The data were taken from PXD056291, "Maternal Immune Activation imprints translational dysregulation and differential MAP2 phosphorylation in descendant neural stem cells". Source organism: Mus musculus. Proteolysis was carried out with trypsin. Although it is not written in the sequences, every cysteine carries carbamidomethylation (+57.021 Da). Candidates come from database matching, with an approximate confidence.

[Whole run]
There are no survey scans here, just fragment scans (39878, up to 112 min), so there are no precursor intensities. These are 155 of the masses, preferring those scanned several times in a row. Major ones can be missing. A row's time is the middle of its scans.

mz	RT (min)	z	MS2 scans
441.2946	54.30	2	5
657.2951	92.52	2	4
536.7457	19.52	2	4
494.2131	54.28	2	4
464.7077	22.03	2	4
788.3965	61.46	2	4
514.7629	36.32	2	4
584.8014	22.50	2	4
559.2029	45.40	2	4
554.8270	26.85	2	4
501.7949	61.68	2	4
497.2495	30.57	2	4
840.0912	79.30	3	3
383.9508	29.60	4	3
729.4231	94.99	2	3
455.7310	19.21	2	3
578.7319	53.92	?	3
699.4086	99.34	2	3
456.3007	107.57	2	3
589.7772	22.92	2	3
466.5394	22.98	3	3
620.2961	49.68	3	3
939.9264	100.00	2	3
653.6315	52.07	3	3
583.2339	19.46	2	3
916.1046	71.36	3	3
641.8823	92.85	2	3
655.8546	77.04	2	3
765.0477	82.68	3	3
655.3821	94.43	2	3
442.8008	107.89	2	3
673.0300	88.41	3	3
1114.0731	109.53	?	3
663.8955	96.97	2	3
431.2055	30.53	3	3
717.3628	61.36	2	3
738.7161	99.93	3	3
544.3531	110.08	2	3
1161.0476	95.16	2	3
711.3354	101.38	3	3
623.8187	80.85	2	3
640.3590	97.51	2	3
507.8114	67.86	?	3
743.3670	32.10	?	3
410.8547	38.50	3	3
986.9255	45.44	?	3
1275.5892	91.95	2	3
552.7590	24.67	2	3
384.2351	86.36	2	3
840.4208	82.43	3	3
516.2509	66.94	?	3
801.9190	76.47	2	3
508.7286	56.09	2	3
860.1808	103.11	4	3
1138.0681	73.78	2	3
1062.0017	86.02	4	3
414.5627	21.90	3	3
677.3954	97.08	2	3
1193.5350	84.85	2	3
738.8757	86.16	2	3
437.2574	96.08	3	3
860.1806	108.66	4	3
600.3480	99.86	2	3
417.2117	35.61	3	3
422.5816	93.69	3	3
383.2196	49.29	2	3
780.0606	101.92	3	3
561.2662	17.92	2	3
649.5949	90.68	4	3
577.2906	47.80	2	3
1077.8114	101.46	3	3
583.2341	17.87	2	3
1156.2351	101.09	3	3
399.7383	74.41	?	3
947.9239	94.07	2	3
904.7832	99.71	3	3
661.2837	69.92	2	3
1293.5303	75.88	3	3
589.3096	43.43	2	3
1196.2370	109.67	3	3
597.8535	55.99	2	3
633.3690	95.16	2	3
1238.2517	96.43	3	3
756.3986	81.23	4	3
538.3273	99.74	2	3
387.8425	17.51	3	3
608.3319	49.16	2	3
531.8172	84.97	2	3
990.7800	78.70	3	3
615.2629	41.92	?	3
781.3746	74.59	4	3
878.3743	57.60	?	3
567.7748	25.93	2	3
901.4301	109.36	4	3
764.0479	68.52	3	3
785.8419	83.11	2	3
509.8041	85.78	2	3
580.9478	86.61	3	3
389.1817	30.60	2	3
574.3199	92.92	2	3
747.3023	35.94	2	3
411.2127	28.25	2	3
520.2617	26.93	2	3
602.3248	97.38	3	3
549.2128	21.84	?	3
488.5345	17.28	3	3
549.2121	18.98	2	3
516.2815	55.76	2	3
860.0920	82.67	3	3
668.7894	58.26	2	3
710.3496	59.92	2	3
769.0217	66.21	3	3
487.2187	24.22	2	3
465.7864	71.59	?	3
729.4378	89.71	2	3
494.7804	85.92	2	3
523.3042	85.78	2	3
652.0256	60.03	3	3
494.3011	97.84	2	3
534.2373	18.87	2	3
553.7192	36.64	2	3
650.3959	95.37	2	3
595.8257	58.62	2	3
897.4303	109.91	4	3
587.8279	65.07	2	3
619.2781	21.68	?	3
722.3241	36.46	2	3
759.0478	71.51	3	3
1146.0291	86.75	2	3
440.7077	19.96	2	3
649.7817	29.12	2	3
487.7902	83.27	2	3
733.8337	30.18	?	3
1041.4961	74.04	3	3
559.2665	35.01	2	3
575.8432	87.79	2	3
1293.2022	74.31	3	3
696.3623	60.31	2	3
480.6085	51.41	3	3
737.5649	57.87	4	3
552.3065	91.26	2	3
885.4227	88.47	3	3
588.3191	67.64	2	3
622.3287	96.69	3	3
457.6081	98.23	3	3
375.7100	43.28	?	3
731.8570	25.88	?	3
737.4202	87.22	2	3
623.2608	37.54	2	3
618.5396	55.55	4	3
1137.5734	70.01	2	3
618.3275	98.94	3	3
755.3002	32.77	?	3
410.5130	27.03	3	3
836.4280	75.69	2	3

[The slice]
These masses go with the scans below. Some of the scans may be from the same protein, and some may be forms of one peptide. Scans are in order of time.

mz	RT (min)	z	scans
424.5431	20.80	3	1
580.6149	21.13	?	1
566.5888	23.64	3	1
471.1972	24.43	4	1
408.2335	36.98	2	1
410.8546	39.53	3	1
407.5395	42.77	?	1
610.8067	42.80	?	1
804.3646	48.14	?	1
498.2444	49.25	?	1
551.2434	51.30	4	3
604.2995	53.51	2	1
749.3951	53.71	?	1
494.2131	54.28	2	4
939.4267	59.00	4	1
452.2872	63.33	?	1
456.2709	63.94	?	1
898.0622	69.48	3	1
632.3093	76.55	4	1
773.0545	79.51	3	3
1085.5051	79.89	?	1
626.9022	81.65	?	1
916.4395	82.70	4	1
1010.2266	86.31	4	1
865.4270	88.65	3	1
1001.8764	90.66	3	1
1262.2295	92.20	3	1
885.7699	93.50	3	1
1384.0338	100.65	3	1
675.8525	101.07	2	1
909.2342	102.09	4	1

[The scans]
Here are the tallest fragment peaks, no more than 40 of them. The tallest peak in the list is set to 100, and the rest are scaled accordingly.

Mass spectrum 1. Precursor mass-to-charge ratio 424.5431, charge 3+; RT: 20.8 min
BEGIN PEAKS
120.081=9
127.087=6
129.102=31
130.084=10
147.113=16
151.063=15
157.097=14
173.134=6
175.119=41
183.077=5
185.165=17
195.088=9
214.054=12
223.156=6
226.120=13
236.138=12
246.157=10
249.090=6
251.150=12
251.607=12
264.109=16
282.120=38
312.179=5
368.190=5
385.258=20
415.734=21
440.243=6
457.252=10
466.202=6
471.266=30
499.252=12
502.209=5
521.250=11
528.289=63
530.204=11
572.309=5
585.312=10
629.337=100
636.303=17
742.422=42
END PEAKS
Peak identities: 175.119 is y1, 246.157 is y2, 471.266 is y4, 236.138 is y4++, 528.289 is y5, 629.337 is y6, 742.422 is y7, 440.243 is y8++, 249.090 is b2, 530.204 is b5, 466.202 is b5-CH4SO, 502.209 is a5, 195.088 is int GH, 223.156 is int HL-CO, 226.120 is int PQ, 251.150 is int HL, 264.109 is int SGH-H2O, 282.120 is int SGH
Putative peptide: TM[+15.9949]SGHLTGPQAR - almost certain

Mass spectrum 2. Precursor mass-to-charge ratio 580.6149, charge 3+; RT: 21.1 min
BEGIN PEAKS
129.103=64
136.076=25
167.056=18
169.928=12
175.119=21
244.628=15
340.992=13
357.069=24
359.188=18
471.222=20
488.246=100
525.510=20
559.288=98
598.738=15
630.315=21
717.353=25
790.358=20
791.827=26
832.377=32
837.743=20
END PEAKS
Peak identities: 175.119 is y1, 488.246 is y4, 244.628 is y4++, 559.288 is y5, 630.315 is y6, 717.353 is y7, 832.377 is y8, 471.222 is y4-NH3
Putative peptide: KEHGVASQADSAAPSER - highly likely

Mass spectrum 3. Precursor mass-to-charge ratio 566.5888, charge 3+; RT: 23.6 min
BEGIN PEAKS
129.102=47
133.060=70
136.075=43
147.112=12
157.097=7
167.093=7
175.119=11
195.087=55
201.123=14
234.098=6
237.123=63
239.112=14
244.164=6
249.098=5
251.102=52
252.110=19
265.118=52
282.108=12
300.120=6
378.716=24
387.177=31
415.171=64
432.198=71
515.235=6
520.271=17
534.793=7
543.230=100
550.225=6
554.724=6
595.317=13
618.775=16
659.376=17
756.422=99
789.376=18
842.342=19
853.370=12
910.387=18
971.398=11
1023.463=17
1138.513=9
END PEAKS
Peak identities: 133.060 is y1, 195.087 is b2, 252.110 is b3, 415.171 is b4, 543.230 is b5, 842.342 is b8, 554.724 is b10++, 618.775 is b11++, 234.098 is b3-H2O, 167.093 is a2, 387.177 is a4, 515.235 is a5, 282.108 is int PSD-H2O, 300.120 is int PSD, 136.075 is Imm-Y
Putative peptide: HGGYQPSDEHKTDLN - almost certain

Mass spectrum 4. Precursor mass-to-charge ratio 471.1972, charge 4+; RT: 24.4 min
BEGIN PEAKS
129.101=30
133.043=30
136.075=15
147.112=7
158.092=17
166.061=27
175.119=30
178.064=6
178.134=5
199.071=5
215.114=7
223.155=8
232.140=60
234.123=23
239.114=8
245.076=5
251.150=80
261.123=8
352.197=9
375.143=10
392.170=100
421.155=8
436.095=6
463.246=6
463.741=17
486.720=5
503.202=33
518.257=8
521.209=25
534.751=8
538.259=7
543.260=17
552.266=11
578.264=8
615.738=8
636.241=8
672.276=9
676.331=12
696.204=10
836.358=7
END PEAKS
Peak identities: 175.119 is y1, 232.140 is y2, 392.170 is y3, 521.209 is y4, 636.241 is y5, 251.150 is b2, 352.197 is b3, 538.259 is b5, 463.741 is b8++, 158.092 is y1-NH3, 215.114 is y2-NH3, 375.143 is y3-NH3, 503.202 is y4-H2O, 534.751 is b9-H2O++, 672.276 is b11-H2O++, 223.155 is a2, 239.114 is int HT, 245.076 is int DE, 261.123 is int PY, 421.155 is int PYC, 436.095 is int CCD, 518.257 is int EKPY, 133.043 is Imm-C(cam), 136.075 is Imm-Y
Putative peptide: IHTGEKPYCCDECGR - almost certain

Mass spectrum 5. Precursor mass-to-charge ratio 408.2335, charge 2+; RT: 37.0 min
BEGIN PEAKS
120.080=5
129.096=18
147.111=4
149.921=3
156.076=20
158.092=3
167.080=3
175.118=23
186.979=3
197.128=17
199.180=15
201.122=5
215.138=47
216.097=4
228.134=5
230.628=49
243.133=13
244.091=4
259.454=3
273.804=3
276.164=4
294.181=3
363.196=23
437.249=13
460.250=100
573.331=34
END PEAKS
Peak identities: 175.118 is y1, 276.164 is y2, 363.196 is y3, 460.250 is y4, 230.628 is y4++, 573.331 is y5, 243.133 is b2, 158.092 is y1-NH3, 215.138 is a2
Putative peptide: EILPSTR - almost certain

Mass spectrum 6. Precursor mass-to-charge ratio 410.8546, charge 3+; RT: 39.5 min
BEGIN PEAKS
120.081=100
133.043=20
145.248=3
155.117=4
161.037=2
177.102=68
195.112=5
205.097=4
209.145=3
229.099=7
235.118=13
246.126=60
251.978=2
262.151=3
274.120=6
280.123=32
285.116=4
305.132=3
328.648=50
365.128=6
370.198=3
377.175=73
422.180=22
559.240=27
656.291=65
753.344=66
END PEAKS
Peak identities: 262.151 is y2, 422.180 is y3, 559.240 is y4, 280.123 is y4++, 656.291 is y5, 328.648 is y5++, 753.344 is y6, 377.175 is y6++, 205.097 is b2, 365.128 is b3, 177.102 is a2, 195.112 is int PP, 235.118 is int PH, 246.126 is int CL-CO, 274.120 is int CL, 120.081 is Imm-F, 133.043 is Imm-C(cam)
Putative peptide: GFCLPPHCSR - almost certain

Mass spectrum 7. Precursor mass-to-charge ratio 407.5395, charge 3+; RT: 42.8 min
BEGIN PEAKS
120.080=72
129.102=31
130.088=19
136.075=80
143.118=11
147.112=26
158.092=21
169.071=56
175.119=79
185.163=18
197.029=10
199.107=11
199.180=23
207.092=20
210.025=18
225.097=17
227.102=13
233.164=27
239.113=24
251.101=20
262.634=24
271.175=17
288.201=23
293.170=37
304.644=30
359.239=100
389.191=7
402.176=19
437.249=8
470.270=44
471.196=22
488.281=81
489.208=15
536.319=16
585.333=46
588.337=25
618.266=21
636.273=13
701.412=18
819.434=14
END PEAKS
Peak identities: 175.119 is y1, 288.201 is y2, 359.239 is y3, 488.281 is y4, 585.333 is y5, 293.170 is y5++, 819.434 is y7, 402.176 is b3, 489.208 is b4, 636.273 is b5, 158.092 is y1-NH3, 271.175 is y2-NH3, 470.270 is y4-H2O, 471.196 is b4-H2O, 618.266 is b5-H2O, 199.107 is int PE-CO, 225.097 is int HS, 227.102 is int PE, 239.113 is int TH, 120.080 is Imm-F, 136.075 is Imm-Y
Putative peptide: YTHSFPEALR - almost certain

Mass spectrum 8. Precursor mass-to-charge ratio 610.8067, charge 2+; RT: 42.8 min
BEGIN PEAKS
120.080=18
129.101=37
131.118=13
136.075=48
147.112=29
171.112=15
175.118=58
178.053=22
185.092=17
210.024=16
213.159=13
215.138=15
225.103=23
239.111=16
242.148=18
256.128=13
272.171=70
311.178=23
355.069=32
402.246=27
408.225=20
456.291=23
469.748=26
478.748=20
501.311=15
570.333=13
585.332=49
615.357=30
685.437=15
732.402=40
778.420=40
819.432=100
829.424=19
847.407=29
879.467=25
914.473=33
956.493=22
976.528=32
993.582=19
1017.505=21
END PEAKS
The same neutral mass as scan 7, in a different charge state and at about the same time. The peaks in common include scan 7's y1, y5 and y7.
Peak identities: 175.118 is y1, 585.332 is y5, 732.402 is y6, 819.432 is y7, 956.493 is y8, 478.748 is y8++, 469.748 is y8-H2O++, 120.080 is Imm-F, 136.075 is Imm-Y
Putative peptide: YTHSFPEALR - almost certain

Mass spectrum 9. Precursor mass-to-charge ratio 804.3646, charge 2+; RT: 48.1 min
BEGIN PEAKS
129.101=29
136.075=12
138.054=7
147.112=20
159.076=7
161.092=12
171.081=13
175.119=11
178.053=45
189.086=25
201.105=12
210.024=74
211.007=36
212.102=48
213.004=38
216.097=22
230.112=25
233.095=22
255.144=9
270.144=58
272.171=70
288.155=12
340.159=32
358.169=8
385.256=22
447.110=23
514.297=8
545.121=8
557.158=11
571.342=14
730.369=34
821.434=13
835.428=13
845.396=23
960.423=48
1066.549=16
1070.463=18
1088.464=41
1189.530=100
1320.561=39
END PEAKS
Peak identities: 175.119 is y1, 272.171 is y2, 385.256 is y3, 514.297 is y4, 730.369 is y6, 845.396 is y7, 960.423 is y8, 1189.530 is y10, 1320.561 is y11, 189.086 is b2, 288.155 is b3, 255.144 is y2-NH3, 1070.463 is y9-H2O, 270.144 is b3-H2O, 161.092 is a2, 212.102 is int TQ-H2O, 230.112 is int TQ, 233.095 is int MT
Putative peptide: TSVMTQDDSEELPR - almost certain

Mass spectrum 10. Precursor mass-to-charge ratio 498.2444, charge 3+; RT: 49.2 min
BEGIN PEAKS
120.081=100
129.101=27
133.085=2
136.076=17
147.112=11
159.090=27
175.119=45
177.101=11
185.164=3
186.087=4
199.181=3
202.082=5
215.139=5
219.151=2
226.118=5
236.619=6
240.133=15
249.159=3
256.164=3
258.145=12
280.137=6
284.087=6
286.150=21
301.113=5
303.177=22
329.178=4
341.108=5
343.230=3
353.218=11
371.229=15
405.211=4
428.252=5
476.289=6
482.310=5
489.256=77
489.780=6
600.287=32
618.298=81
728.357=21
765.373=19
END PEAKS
Peak identities: 175.119 is y1, 303.177 is y2, 489.256 is y3, 618.298 is y4, 765.373 is y5, 258.145 is b2, 371.229 is b3, 428.252 is b4, 728.357 is b7, 286.150 is y2-NH3, 236.619 is y3-NH3++, 600.287 is y4-H2O, 240.133 is b2-H2O, 353.218 is b3-H2O, 343.230 is a3, 186.087 is int GQ, 301.113 is int GQD, 120.081 is Imm-F, 159.090 is Imm-W
Putative peptide: KEIGQDGFEWQR - almost certain

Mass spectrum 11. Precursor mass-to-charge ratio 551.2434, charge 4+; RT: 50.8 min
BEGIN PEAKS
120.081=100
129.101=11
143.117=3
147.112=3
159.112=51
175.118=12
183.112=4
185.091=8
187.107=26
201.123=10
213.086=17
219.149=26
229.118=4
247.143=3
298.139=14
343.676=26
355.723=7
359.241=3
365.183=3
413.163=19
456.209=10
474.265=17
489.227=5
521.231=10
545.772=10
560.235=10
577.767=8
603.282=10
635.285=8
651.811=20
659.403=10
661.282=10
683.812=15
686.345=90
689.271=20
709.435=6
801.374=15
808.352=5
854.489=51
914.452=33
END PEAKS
Peak identities: 147.112 is y1, 365.183 is y3, 521.231 is y9++, 577.767 is y10++, 635.285 is y11++, 683.812 is y12++, 456.209 is y12+++, 560.235 is b5, 689.271 is b6, 129.101 is y1-H2O, 201.123 is y2-NH3, 489.227 is y9-CH4SO++, 545.772 is y10-CH4SO++, 603.282 is y11-CH4SO++, 651.811 is y12-CH4SO++, 661.282 is a6, 298.139 is int PAE, 413.163 is int PAED, 120.081 is Imm-F
Putative peptide: FPAEDEFPDLSSHNNHM[+15.9949]AK - highly likely

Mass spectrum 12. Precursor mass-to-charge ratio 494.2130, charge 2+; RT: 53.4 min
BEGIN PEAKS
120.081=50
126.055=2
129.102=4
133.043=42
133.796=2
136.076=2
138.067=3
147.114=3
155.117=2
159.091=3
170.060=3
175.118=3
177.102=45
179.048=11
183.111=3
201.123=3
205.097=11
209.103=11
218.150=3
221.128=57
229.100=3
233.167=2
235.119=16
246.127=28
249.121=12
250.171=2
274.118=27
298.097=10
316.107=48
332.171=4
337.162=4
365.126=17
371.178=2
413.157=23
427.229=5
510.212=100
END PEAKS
Against scan 6, this peptide measures about 243.13 Da lighter. Recurring here: that scan's b2 and b3. Moved by the same mass: scan 6's y3 to 179.048 (y1 here), y4 to 316.107 (y2 here), y5 to 413.157 (y3 here), y6 to 510.212 (y4 here).
Peak identities: 179.048 is y1, 316.107 is y2, 413.157 is y3, 510.212 is y4, 205.097 is b2, 365.126 is b3, 298.097 is y2-H2O, 177.102 is a2, 235.119 is int PH, 332.171 is int PPH, 120.081 is Imm-F, 133.043 is Imm-C(cam)
Putative peptide: GFCLPPHC - almost certain

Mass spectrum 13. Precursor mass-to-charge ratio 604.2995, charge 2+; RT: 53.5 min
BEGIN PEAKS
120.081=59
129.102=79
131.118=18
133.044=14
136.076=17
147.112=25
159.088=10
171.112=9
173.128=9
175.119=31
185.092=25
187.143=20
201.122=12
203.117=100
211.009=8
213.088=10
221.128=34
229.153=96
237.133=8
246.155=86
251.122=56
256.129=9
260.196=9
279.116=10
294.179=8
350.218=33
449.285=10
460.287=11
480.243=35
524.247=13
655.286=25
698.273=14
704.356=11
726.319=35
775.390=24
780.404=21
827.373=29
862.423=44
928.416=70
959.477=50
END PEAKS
Peak identities: 175.119 is y1, 460.287 is y4, 704.356 is y6, 775.390 is y7, 862.423 is y8, 959.477 is y9, 480.243 is y9++, 221.128 is a2, 256.129 is int PSA, 120.081 is Imm-F
Putative peptide: TFPSAEDVVSR - almost certain

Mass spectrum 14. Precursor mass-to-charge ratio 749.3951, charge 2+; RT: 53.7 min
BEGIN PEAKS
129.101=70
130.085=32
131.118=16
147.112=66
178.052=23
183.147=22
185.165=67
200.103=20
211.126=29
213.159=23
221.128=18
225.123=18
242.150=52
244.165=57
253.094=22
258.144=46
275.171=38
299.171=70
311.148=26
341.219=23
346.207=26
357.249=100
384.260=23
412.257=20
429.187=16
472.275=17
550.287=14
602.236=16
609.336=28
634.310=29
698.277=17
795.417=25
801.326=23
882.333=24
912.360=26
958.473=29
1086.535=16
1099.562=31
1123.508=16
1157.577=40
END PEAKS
Peak identities: 147.112 is y1, 357.249 is y3, 472.275 is y4, 609.336 is y5, 795.417 is y6, 958.473 is y7, 1086.535 is y8, 1157.577 is y9, 213.159 is b2, 341.219 is b3, 412.257 is b4, 129.101 is y1-H2O, 130.085 is y1-NH3, 634.310 is y10-H2O++, 185.165 is a2, 384.260 is a4, 200.103 is int QA, 253.094 is int HD, 299.171 is int VQA, 602.236 is int YWHD
Putative peptide: LVQAQYWHDPIK - almost certain

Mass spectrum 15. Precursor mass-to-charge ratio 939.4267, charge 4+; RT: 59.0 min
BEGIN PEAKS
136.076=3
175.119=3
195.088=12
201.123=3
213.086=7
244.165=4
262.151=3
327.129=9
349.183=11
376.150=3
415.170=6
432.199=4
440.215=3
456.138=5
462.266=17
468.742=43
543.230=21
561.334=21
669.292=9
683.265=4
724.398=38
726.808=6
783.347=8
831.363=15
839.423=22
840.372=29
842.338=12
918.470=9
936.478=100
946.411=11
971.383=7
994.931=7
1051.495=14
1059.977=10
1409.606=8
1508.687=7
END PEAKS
Compared with scan 3, this peptide measures about 2056.93 Da heavier. Recurring here: scan 3's b2, b4, b5 and b8.
Peak identities: 175.119 is y1, 262.151 is y2, 349.183 is y3, 462.266 is y4, 561.334 is y5, 724.398 is y6, 839.423 is y7, 936.478 is y8, 468.742 is y8++, 1051.495 is y9, 1508.687 is y14, 195.088 is b2, 415.170 is b4, 543.230 is b5, 842.338 is b8, 971.383 is b9, 669.292 is b12++, 726.808 is b13++, 783.347 is b14++, 840.372 is b15++, 946.411 is b17++, 1059.977 is b19++, 918.470 is y8-H2O, 831.363 is b15-H2O++, 201.123 is int LS, 213.086 is int PD, 327.129 is int NPD, 376.150 is int PN[+0.9840]Y, 440.215 is int DLNP, 136.076 is Imm-Y
Putative peptide: HGGYQPSDEHKTDLNPDNLQGGDDLDPN[+0.9840]YVLSSR - almost certain

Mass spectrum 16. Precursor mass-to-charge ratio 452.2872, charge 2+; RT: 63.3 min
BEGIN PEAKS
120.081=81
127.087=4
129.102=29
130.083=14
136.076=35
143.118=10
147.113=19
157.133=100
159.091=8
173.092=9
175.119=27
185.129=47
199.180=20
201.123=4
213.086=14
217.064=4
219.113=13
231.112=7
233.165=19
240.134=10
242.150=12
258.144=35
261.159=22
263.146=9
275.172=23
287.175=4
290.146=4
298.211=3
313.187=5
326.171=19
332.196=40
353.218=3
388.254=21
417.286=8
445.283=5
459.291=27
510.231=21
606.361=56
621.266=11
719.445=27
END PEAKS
Peak identities: 147.113 is y1, 275.172 is y2, 388.254 is y3, 606.361 is y5, 719.445 is y6, 185.129 is b2, 298.211 is b3, 129.102 is y1-H2O, 258.144 is y2-NH3, 157.133 is a2, 219.113 is int AF, 233.165 is int FL-CO, 242.150 is int LQ, 261.159 is int FL, 332.196 is int LAF, 445.283 is int ILAF, 120.081 is Imm-F
Putative peptide: AILAFLQK - highly likely; or AILFALQK - less likely

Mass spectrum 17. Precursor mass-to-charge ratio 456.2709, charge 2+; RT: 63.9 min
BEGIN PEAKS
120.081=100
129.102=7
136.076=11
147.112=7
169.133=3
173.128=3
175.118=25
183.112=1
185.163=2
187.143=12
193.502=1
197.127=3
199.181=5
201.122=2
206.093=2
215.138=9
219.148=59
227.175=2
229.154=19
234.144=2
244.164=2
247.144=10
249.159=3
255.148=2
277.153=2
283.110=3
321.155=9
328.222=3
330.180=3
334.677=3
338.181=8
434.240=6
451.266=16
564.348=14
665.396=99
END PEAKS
Peak identities: 175.118 is y1, 338.181 is y2, 451.266 is y3, 564.348 is y4, 665.396 is y5, 247.144 is b2, 321.155 is y2-NH3, 434.240 is y3-NH3, 330.180 is b3-H2O, 219.148 is a2, 173.128 is int VT-CO, 183.112 is int VT-H2O, 187.143 is int TL-CO, 197.127 is int TL-H2O, 199.181 is int LL-CO, 201.122 is int VT, 215.138 is int TL, 227.175 is int LL, 249.159 is int LY-CO, 277.153 is int LY, 328.222 is int TLL, 120.081 is Imm-F, 136.076 is Imm-Y
Putative peptide: FVTLLYR - almost certain

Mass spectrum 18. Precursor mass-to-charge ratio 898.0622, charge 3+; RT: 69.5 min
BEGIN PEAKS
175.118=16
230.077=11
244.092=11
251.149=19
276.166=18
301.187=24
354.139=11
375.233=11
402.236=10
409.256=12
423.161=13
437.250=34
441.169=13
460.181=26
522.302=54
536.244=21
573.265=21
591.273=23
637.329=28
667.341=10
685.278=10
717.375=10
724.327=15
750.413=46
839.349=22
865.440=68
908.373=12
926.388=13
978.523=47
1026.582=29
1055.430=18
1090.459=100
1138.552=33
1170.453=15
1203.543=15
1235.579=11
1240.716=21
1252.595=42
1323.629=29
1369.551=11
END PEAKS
Peak identities: 175.118 is y1, 276.166 is y2, 375.233 is y3, 522.302 is y4, 637.329 is y5, 750.413 is y6, 865.440 is y7, 978.523 is y8, 1138.552 is y9, 1252.595 is y10, 1323.629 is y11, 251.149 is b2, 724.327 is b7, 839.349 is b8, 926.388 is b9, 1055.430 is b10, 1170.453 is b11, 1369.551 is b13, 685.278 is b13++, 1235.579 is y10-NH3, 908.373 is b9-H2O, 244.092 is int DQ
Putative peptide: LHGADTEDSEDQAANCLDLDFVTR - almost certain

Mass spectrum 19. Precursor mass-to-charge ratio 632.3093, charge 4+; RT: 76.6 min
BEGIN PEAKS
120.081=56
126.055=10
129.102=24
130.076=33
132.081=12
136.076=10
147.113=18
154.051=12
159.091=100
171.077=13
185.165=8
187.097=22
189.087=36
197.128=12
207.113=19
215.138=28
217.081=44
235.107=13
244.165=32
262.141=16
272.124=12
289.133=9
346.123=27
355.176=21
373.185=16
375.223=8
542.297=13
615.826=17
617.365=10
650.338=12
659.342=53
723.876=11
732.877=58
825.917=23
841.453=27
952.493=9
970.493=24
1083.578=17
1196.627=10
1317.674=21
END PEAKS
Peak identities: 147.113 is y1, 262.141 is y2, 375.223 is y3, 617.365 is y5, 841.453 is y7, 970.493 is y8, 1083.578 is y9, 542.297 is y9++, 615.826 is y10++, 1317.674 is y11, 659.342 is y11++, 732.877 is y12++, 825.917 is y13++, 217.081 is b2, 346.123 is b3, 129.102 is y1-H2O, 952.493 is y8-H2O, 650.338 is y11-H2O++, 723.876 is y12-H2O++, 189.087 is a2, 197.128 is int IT-H2O, 207.113 is int FS-CO, 215.138 is int IT, 235.107 is int FS, 120.081 is Imm-F, 159.091 is Imm-W
Putative peptide: SEEITTGSAWFSFLESHNKLDK - almost certain

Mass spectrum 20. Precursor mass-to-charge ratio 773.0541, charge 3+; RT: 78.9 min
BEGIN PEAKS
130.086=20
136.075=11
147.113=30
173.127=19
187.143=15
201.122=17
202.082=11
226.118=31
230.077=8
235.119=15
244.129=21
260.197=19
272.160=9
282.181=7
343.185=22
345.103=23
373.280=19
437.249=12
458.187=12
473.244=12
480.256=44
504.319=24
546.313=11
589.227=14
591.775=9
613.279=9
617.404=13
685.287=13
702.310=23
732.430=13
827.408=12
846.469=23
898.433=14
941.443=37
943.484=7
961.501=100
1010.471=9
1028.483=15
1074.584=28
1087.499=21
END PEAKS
Peak identities: 147.113 is y1, 260.197 is y2, 373.280 is y3, 187.143 is y3++, 504.319 is y4, 617.404 is y5, 732.430 is y6, 846.469 is y7, 282.181 is b3, 130.086 is y1-NH3, 473.244 is int DIML, 136.075 is Imm-Y
Putative peptide: ALPHPDYNPLDHTNDIMLLK - highly likely

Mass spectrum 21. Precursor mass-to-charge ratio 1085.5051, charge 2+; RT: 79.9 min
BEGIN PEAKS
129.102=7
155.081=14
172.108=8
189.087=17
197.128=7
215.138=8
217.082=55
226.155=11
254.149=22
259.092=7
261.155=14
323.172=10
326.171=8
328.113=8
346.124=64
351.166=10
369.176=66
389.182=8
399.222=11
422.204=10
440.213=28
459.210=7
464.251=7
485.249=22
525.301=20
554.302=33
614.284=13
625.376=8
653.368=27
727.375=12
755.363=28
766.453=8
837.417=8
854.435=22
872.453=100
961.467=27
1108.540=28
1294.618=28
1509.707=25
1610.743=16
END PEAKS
Relative to scan 19, this peptide measures about 356.21 Da lighter. The peaks in common include scan 19's b2 and b3. Moved by the same mass: scan 19's y5 to 261.155 (y2 here), y7 to 485.249 (y4 here), y8 to 614.284 (y5 here), y9 to 727.375 (y6 here), y11 to 961.467 (y8 here).
Peak identities: 261.155 is y2, 485.249 is y4, 614.284 is y5, 727.375 is y6, 961.467 is y8, 1108.540 is y9, 1294.618 is y10, 1509.707 is y13, 755.363 is y13++, 1610.743 is y14, 217.082 is b2, 346.124 is b3, 459.210 is b4, 129.102 is y1-H2O, 328.113 is b3-H2O, 189.087 is a2, 197.128 is int IT-H2O, 215.138 is int IT, 259.092 is int EE
Putative peptide: SEEITTGSAWFSFLESHNK - almost certain

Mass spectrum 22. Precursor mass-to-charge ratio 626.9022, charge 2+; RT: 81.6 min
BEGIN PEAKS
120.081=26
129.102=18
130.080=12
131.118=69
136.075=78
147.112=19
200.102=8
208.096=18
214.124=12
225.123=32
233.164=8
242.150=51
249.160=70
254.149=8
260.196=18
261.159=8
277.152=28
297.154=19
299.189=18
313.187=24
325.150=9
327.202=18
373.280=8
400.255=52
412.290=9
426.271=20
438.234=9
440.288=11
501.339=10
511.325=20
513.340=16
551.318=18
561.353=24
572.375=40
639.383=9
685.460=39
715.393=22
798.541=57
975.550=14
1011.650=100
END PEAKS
Peak identities: 147.112 is y1, 260.196 is y2, 373.280 is y3, 501.339 is y4, 572.375 is y5, 685.460 is y6, 798.541 is y7, 1011.650 is y10, 242.150 is b2, 129.102 is y1-H2O, 225.123 is b2-NH3, 438.234 is b5-NH3, 551.318 is b6-NH3, 313.187 is int LAQ, 327.202 is int GGVL, 426.271 is int LLAQ
Putative peptide: LQGGVLLAQILK - almost certain

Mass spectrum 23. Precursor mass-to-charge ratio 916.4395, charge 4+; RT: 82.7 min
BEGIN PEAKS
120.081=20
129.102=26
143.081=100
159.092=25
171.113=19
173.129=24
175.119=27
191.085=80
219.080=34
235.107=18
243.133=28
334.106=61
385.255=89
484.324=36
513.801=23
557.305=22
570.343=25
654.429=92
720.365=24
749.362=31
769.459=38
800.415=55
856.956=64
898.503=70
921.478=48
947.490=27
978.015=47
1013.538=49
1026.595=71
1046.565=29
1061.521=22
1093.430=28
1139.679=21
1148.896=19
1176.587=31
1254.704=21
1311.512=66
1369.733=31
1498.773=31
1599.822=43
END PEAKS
Peak identities: 175.119 is y1, 385.255 is y3, 484.324 is y4, 654.429 is y6, 769.459 is y7, 898.503 is y8, 1026.595 is y9, 513.801 is y9++, 1139.679 is y10, 570.343 is y10++, 1254.704 is y11, 1369.733 is y12, 1498.773 is y13, 1599.822 is y14, 800.415 is y14++, 856.956 is y15++, 921.478 is y16++, 978.015 is y17++, 1013.538 is y18++, 1061.521 is y28+++, 1148.896 is y30+++, 219.080 is b2, 334.106 is b3, 1311.512 is b11, 191.085 is a2, 171.113 is int GI, 243.133 is int LE, 120.081 is Imm-F
Putative peptide: SMDFEEAERSEPTQALELTEDDIKEDGIVPLR - almost certain

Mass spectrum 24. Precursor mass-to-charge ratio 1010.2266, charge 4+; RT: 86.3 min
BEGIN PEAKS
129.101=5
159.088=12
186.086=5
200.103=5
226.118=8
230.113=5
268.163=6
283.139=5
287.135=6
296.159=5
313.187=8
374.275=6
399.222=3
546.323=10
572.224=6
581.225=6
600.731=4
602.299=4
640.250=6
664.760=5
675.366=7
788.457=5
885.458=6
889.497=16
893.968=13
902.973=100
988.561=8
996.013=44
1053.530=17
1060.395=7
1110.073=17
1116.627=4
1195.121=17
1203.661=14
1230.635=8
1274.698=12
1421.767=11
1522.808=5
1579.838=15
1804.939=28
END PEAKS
Peak identities: 374.275 is y3, 546.323 is y5, 675.366 is y6, 788.457 is y7, 889.497 is y8, 988.561 is y9, 1116.627 is y10, 1203.661 is y11, 1274.698 is y12, 1421.767 is y13, 1522.808 is y14, 1579.838 is y15, 1804.939 is y17, 902.973 is y17++, 996.013 is y18++, 1053.530 is y19++, 1110.073 is y20++, 1195.121 is y22++, 1230.635 is y23++, 200.103 is b2, 313.187 is b3, 1060.395 is b9, 129.101 is y1-H2O, 893.968 is y17-H2O++, 296.159 is b3-NH3, 640.250 is b6-H2O, 186.086 is int GQ, 226.118 is int PQ, 230.113 is int QT, 283.139 is int PQG, 287.135 is int QTG, 399.222 is int GLLD
Putative peptide: QAIDDDCNQTGQMTAGLLDWPQGTFASQVTLEGDKVK - almost certain

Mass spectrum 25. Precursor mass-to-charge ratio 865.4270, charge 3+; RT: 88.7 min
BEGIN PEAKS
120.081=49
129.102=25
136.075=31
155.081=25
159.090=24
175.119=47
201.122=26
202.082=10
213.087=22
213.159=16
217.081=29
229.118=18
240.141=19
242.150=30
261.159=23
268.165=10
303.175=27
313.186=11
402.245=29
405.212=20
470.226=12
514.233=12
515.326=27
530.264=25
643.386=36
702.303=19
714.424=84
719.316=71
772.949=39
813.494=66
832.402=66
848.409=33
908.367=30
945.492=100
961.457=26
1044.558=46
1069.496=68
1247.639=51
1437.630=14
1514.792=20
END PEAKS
Peak identities: 719.316 is y6, 832.402 is y7, 945.492 is y8, 1044.558 is y9, 217.081 is b2, 908.367 is b8, 1437.630 is b13, 129.102 is y1-H2O, 702.303 is y6-NH3, 1514.792 is y13-H2O, 268.165 is int PGL, 530.264 is int PGLFD, 120.081 is Imm-F
Putative peptide: TDMESSKEPGLFDLVIINDDLDK - highly likely

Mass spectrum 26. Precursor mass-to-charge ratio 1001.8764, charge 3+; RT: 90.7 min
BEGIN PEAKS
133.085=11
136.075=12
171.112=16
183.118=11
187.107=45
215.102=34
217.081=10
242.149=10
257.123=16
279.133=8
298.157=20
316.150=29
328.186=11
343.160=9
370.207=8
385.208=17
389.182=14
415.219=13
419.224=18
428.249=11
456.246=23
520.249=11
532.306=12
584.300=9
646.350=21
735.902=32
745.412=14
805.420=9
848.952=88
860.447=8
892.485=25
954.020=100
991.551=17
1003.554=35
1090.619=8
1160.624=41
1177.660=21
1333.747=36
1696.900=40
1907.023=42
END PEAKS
Peak identities: 419.224 is y4, 532.306 is y5, 646.350 is y6, 745.412 is y7, 892.485 is y8, 991.551 is y9, 1090.619 is y10, 1177.660 is y11, 1333.747 is y13, 735.902 is y14++, 1696.900 is y16, 848.952 is y16++, 1907.023 is y18, 954.020 is y18++, 1003.554 is y19++, 215.102 is b2, 328.186 is b3, 385.208 is b4, 456.246 is b5, 584.300 is b6, 1160.624 is y11-NH3, 187.107 is a2, 428.249 is a5, 171.112 is int LG, 217.081 is int SE, 242.149 is int LGA, 257.123 is int GAQ, 316.150 is int VSE, 370.207 is int LGAQ, 415.219 is int VSEV, 520.249 is int PEHGV
Putative peptide: DVLGAQVSEVVPLPEHGVSVVFVNLGNTK - almost certain

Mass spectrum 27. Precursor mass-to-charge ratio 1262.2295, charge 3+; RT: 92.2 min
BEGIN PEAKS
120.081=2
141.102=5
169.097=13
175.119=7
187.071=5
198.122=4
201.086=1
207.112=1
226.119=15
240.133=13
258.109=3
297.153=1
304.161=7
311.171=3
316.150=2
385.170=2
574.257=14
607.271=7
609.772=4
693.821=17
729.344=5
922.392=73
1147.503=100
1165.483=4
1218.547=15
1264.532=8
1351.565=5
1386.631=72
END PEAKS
Peak identities: 175.119 is y1, 304.161 is y2, 607.271 is y5, 922.392 is y8, 1147.503 is y10, 574.257 is y10++, 1218.547 is y11, 609.772 is y11++, 1386.631 is y13, 693.821 is y13++, 729.344 is y14++, 187.071 is b2, 1264.532 is b11, 1351.565 is b12, 141.102 is int AP-CO, 169.097 is int AP, 198.122 is int PQ-CO, 201.086 is int EA, 226.119 is int PQ, 240.133 is int APA, 258.109 is int GEA, 311.171 is int APAA, 316.150 is int LSD, 120.081 is Imm-F
Putative peptide: DASSYLMMEHVSGALSDLSFGEAPAAPQPSMSSEER - highly likely

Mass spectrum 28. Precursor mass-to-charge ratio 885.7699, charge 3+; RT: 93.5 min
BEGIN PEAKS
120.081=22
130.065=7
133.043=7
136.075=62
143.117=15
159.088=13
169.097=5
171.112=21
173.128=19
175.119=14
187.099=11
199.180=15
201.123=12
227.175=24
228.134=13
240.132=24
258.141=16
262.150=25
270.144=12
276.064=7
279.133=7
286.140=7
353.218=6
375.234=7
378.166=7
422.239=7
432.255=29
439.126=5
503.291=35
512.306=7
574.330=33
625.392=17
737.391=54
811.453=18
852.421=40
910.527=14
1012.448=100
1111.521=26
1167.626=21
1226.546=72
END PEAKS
Peak identities: 175.119 is y1, 262.150 is y2, 375.234 is y3, 432.255 is y4, 503.291 is y5, 574.330 is y6, 737.391 is y7, 852.421 is y8, 1012.448 is y9, 1111.521 is y10, 1226.546 is y11, 227.175 is b2, 512.306 is b5, 625.392 is b6, 811.453 is b8, 910.527 is b9, 1167.626 is b11, 199.180 is a2, 143.117 is int GI-CO, 171.112 is int GI, 173.128 is int LS-CO, 201.123 is int LS, 228.134 is int VQ, 276.064 is int CD, 286.140 is int VEG, 378.166 is int YVD, 439.126 is int CDY, 133.043 is Imm-C(cam), 136.075 is Imm-Y
Putative peptide: ILVEGIGEVQEYVDVCDYAAGLSR - almost certain

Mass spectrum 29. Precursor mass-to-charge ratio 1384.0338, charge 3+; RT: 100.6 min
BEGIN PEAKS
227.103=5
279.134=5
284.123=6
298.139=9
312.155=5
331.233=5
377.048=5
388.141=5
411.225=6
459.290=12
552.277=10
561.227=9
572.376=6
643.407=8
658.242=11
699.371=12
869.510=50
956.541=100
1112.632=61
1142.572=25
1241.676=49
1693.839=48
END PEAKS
Peak identities: 331.233 is y3, 459.290 is y4, 572.376 is y5, 643.407 is y6, 869.510 is y8, 956.541 is y9, 1112.632 is y11, 1241.676 is y12, 552.277 is b5, 1693.839 is b15, 227.103 is int EP, 284.123 is int PGE, 298.139 is int PEA, 411.225 is int PEAL, 561.227 is int PGENY, 699.371 is int PPLLYD
Putative peptide: LTAHEPPLLYDLSQDPGENYNVLESIEGVSPEALQALK - highly likely

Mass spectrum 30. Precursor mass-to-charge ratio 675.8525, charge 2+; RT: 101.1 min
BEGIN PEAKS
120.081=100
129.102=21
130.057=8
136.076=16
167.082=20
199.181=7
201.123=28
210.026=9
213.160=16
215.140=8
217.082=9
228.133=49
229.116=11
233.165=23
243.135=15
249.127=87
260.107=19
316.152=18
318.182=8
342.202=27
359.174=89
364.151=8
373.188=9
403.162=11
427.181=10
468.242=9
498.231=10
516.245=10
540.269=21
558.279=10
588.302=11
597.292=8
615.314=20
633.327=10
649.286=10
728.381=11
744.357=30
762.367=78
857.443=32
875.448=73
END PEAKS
Peak identities: 249.127 is y2, 318.182 is b3, 633.327 is b6, 762.367 is b7, 875.448 is b8, 359.174 is y3-H2O, 516.245 is b5-H2O, 615.314 is b6-H2O, 744.357 is b7-H2O, 857.443 is b8-H2O, 213.160 is int LV, 215.140 is int EL-CO, 217.082 is int SE, 228.133 is int VQ, 243.135 is int EL, 260.107 is int QM, 316.152 is int SEV, 342.202 is int VEL, 364.151 is int FSE, 120.081 is Imm-F
Putative peptide: LGFSEVELVQMV - highly likely

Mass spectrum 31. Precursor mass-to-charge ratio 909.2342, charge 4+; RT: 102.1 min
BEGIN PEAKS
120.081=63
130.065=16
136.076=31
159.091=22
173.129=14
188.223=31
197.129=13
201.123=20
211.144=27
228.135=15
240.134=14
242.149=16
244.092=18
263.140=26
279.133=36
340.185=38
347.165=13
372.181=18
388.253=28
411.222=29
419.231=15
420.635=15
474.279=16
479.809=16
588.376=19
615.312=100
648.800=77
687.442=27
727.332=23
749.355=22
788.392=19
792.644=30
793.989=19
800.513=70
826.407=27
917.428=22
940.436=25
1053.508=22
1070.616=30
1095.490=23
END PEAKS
Peak identities: 388.253 is y4, 588.376 is y6, 687.442 is y7, 800.513 is y8, 1070.616 is y19++, 727.332 is b6, 826.407 is b7, 940.436 is b8, 1053.508 is b9, 648.800 is b11++, 242.149 is int LAG
Putative peptide: VMDMHLVNIQDVVLQENLEKEDQILVSLAGLK - highly likely

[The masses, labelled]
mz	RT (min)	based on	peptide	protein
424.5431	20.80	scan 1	TM[+15.9949]SGHLTGPQAR	Itsn1
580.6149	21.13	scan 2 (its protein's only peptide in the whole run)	KEHGVASQADSAAPSER	Dnajc2 (rests on one peptide)
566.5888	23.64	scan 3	HGGYQPSDEHKTDLN	Ckb
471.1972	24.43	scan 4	IHTGEKPYCCDECGR	Znf22
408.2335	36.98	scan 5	EILPSTR	Snd1
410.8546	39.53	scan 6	GFCLPPHCSR	Ckb
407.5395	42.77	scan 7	YTHSFPEALR	Nadk2
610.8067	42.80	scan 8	YTHSFPEALR	Nadk2
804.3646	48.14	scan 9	TSVMTQDDSEELPR	Nup107
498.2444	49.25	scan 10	KEIGQDGFEWQR	Map4 (or a close relative)
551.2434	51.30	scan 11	FPAEDEFPDLSSHNNHM[+15.9949]AK	Ckb
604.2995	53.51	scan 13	TFPSAEDVVSR	Phf2
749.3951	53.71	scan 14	LVQAQYWHDPIK	Ppt1
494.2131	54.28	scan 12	GFCLPPHC	Ckb
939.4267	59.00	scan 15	HGGYQPSDEHKTDLNPDNLQGGDDLDPN[+0.9840]YVLSSR	Ckb
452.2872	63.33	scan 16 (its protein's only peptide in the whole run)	AILAFLQK	Ppp2r1b (rests on one peptide)
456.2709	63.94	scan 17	FVTLLYR	Acp2
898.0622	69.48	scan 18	LHGADTEDSEDQAANCLDLDFVTR	Mybbp1a
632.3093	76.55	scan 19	SEEITTGSAWFSFLESHNKLDK	Pea15
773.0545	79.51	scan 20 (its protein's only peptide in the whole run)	ALPHPDYNPLDHTNDIMLLK	Gzmn (rests on one peptide)
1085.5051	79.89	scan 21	SEEITTGSAWFSFLESHNK	Pea15
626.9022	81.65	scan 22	LQGGVLLAQILK	Acp2
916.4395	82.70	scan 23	SMDFEEAERSEPTQALELTEDDIKEDGIVPLR	Txnl1
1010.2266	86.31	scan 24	QAIDDDCNQTGQMTAGLLDWPQGTFASQVTLEGDKVK	Etfb
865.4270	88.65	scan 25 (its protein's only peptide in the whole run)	TDMESSKEPGLFDLVIINDDLDK	Guk1 (rests on one peptide)
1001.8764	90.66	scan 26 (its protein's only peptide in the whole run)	DVLGAQVSEVVPLPEHGVSVVFVNLGNTK	Mcee (rests on one peptide)
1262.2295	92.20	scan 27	DASSYLMMEHVSGALSDLSFGEAPAAPQPSMSSEER	Gyg1
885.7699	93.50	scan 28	ILVEGIGEVQEYVDVCDYAAGLSR	Aldh7a1
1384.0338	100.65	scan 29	LTAHEPPLLYDLSQDPGENYNVLESIEGVSPEALQALK	Arsa
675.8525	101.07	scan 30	LGFSEVELVQMV	Ckb
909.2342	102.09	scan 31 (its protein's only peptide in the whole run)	VMDMHLVNIQDVVLQENLEKEDQILVSLAGLK	Tbc1d5 (rests on one peptide)

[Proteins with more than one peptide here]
- Scans 3, 6, 11, 12, 15 and 30: 6 peptides of Creatine kinase B-type (Ckb, Q04447). These scans cover residues 14-32, 97-130, 139-148 and 342-353 of its 381 residues.
- Scans 17 and 22: 2 peptides of Lysosomal acid phosphatase (Acp2, P24638). These scans cover residues 35-41 and 255-266 of its 423 residues.
- Scans 19 and 21: 2 peptides of Astrocytic phosphoprotein PEA-15 (Pea15, Q62048). These scans cover residues 36-57 of its 130 residues.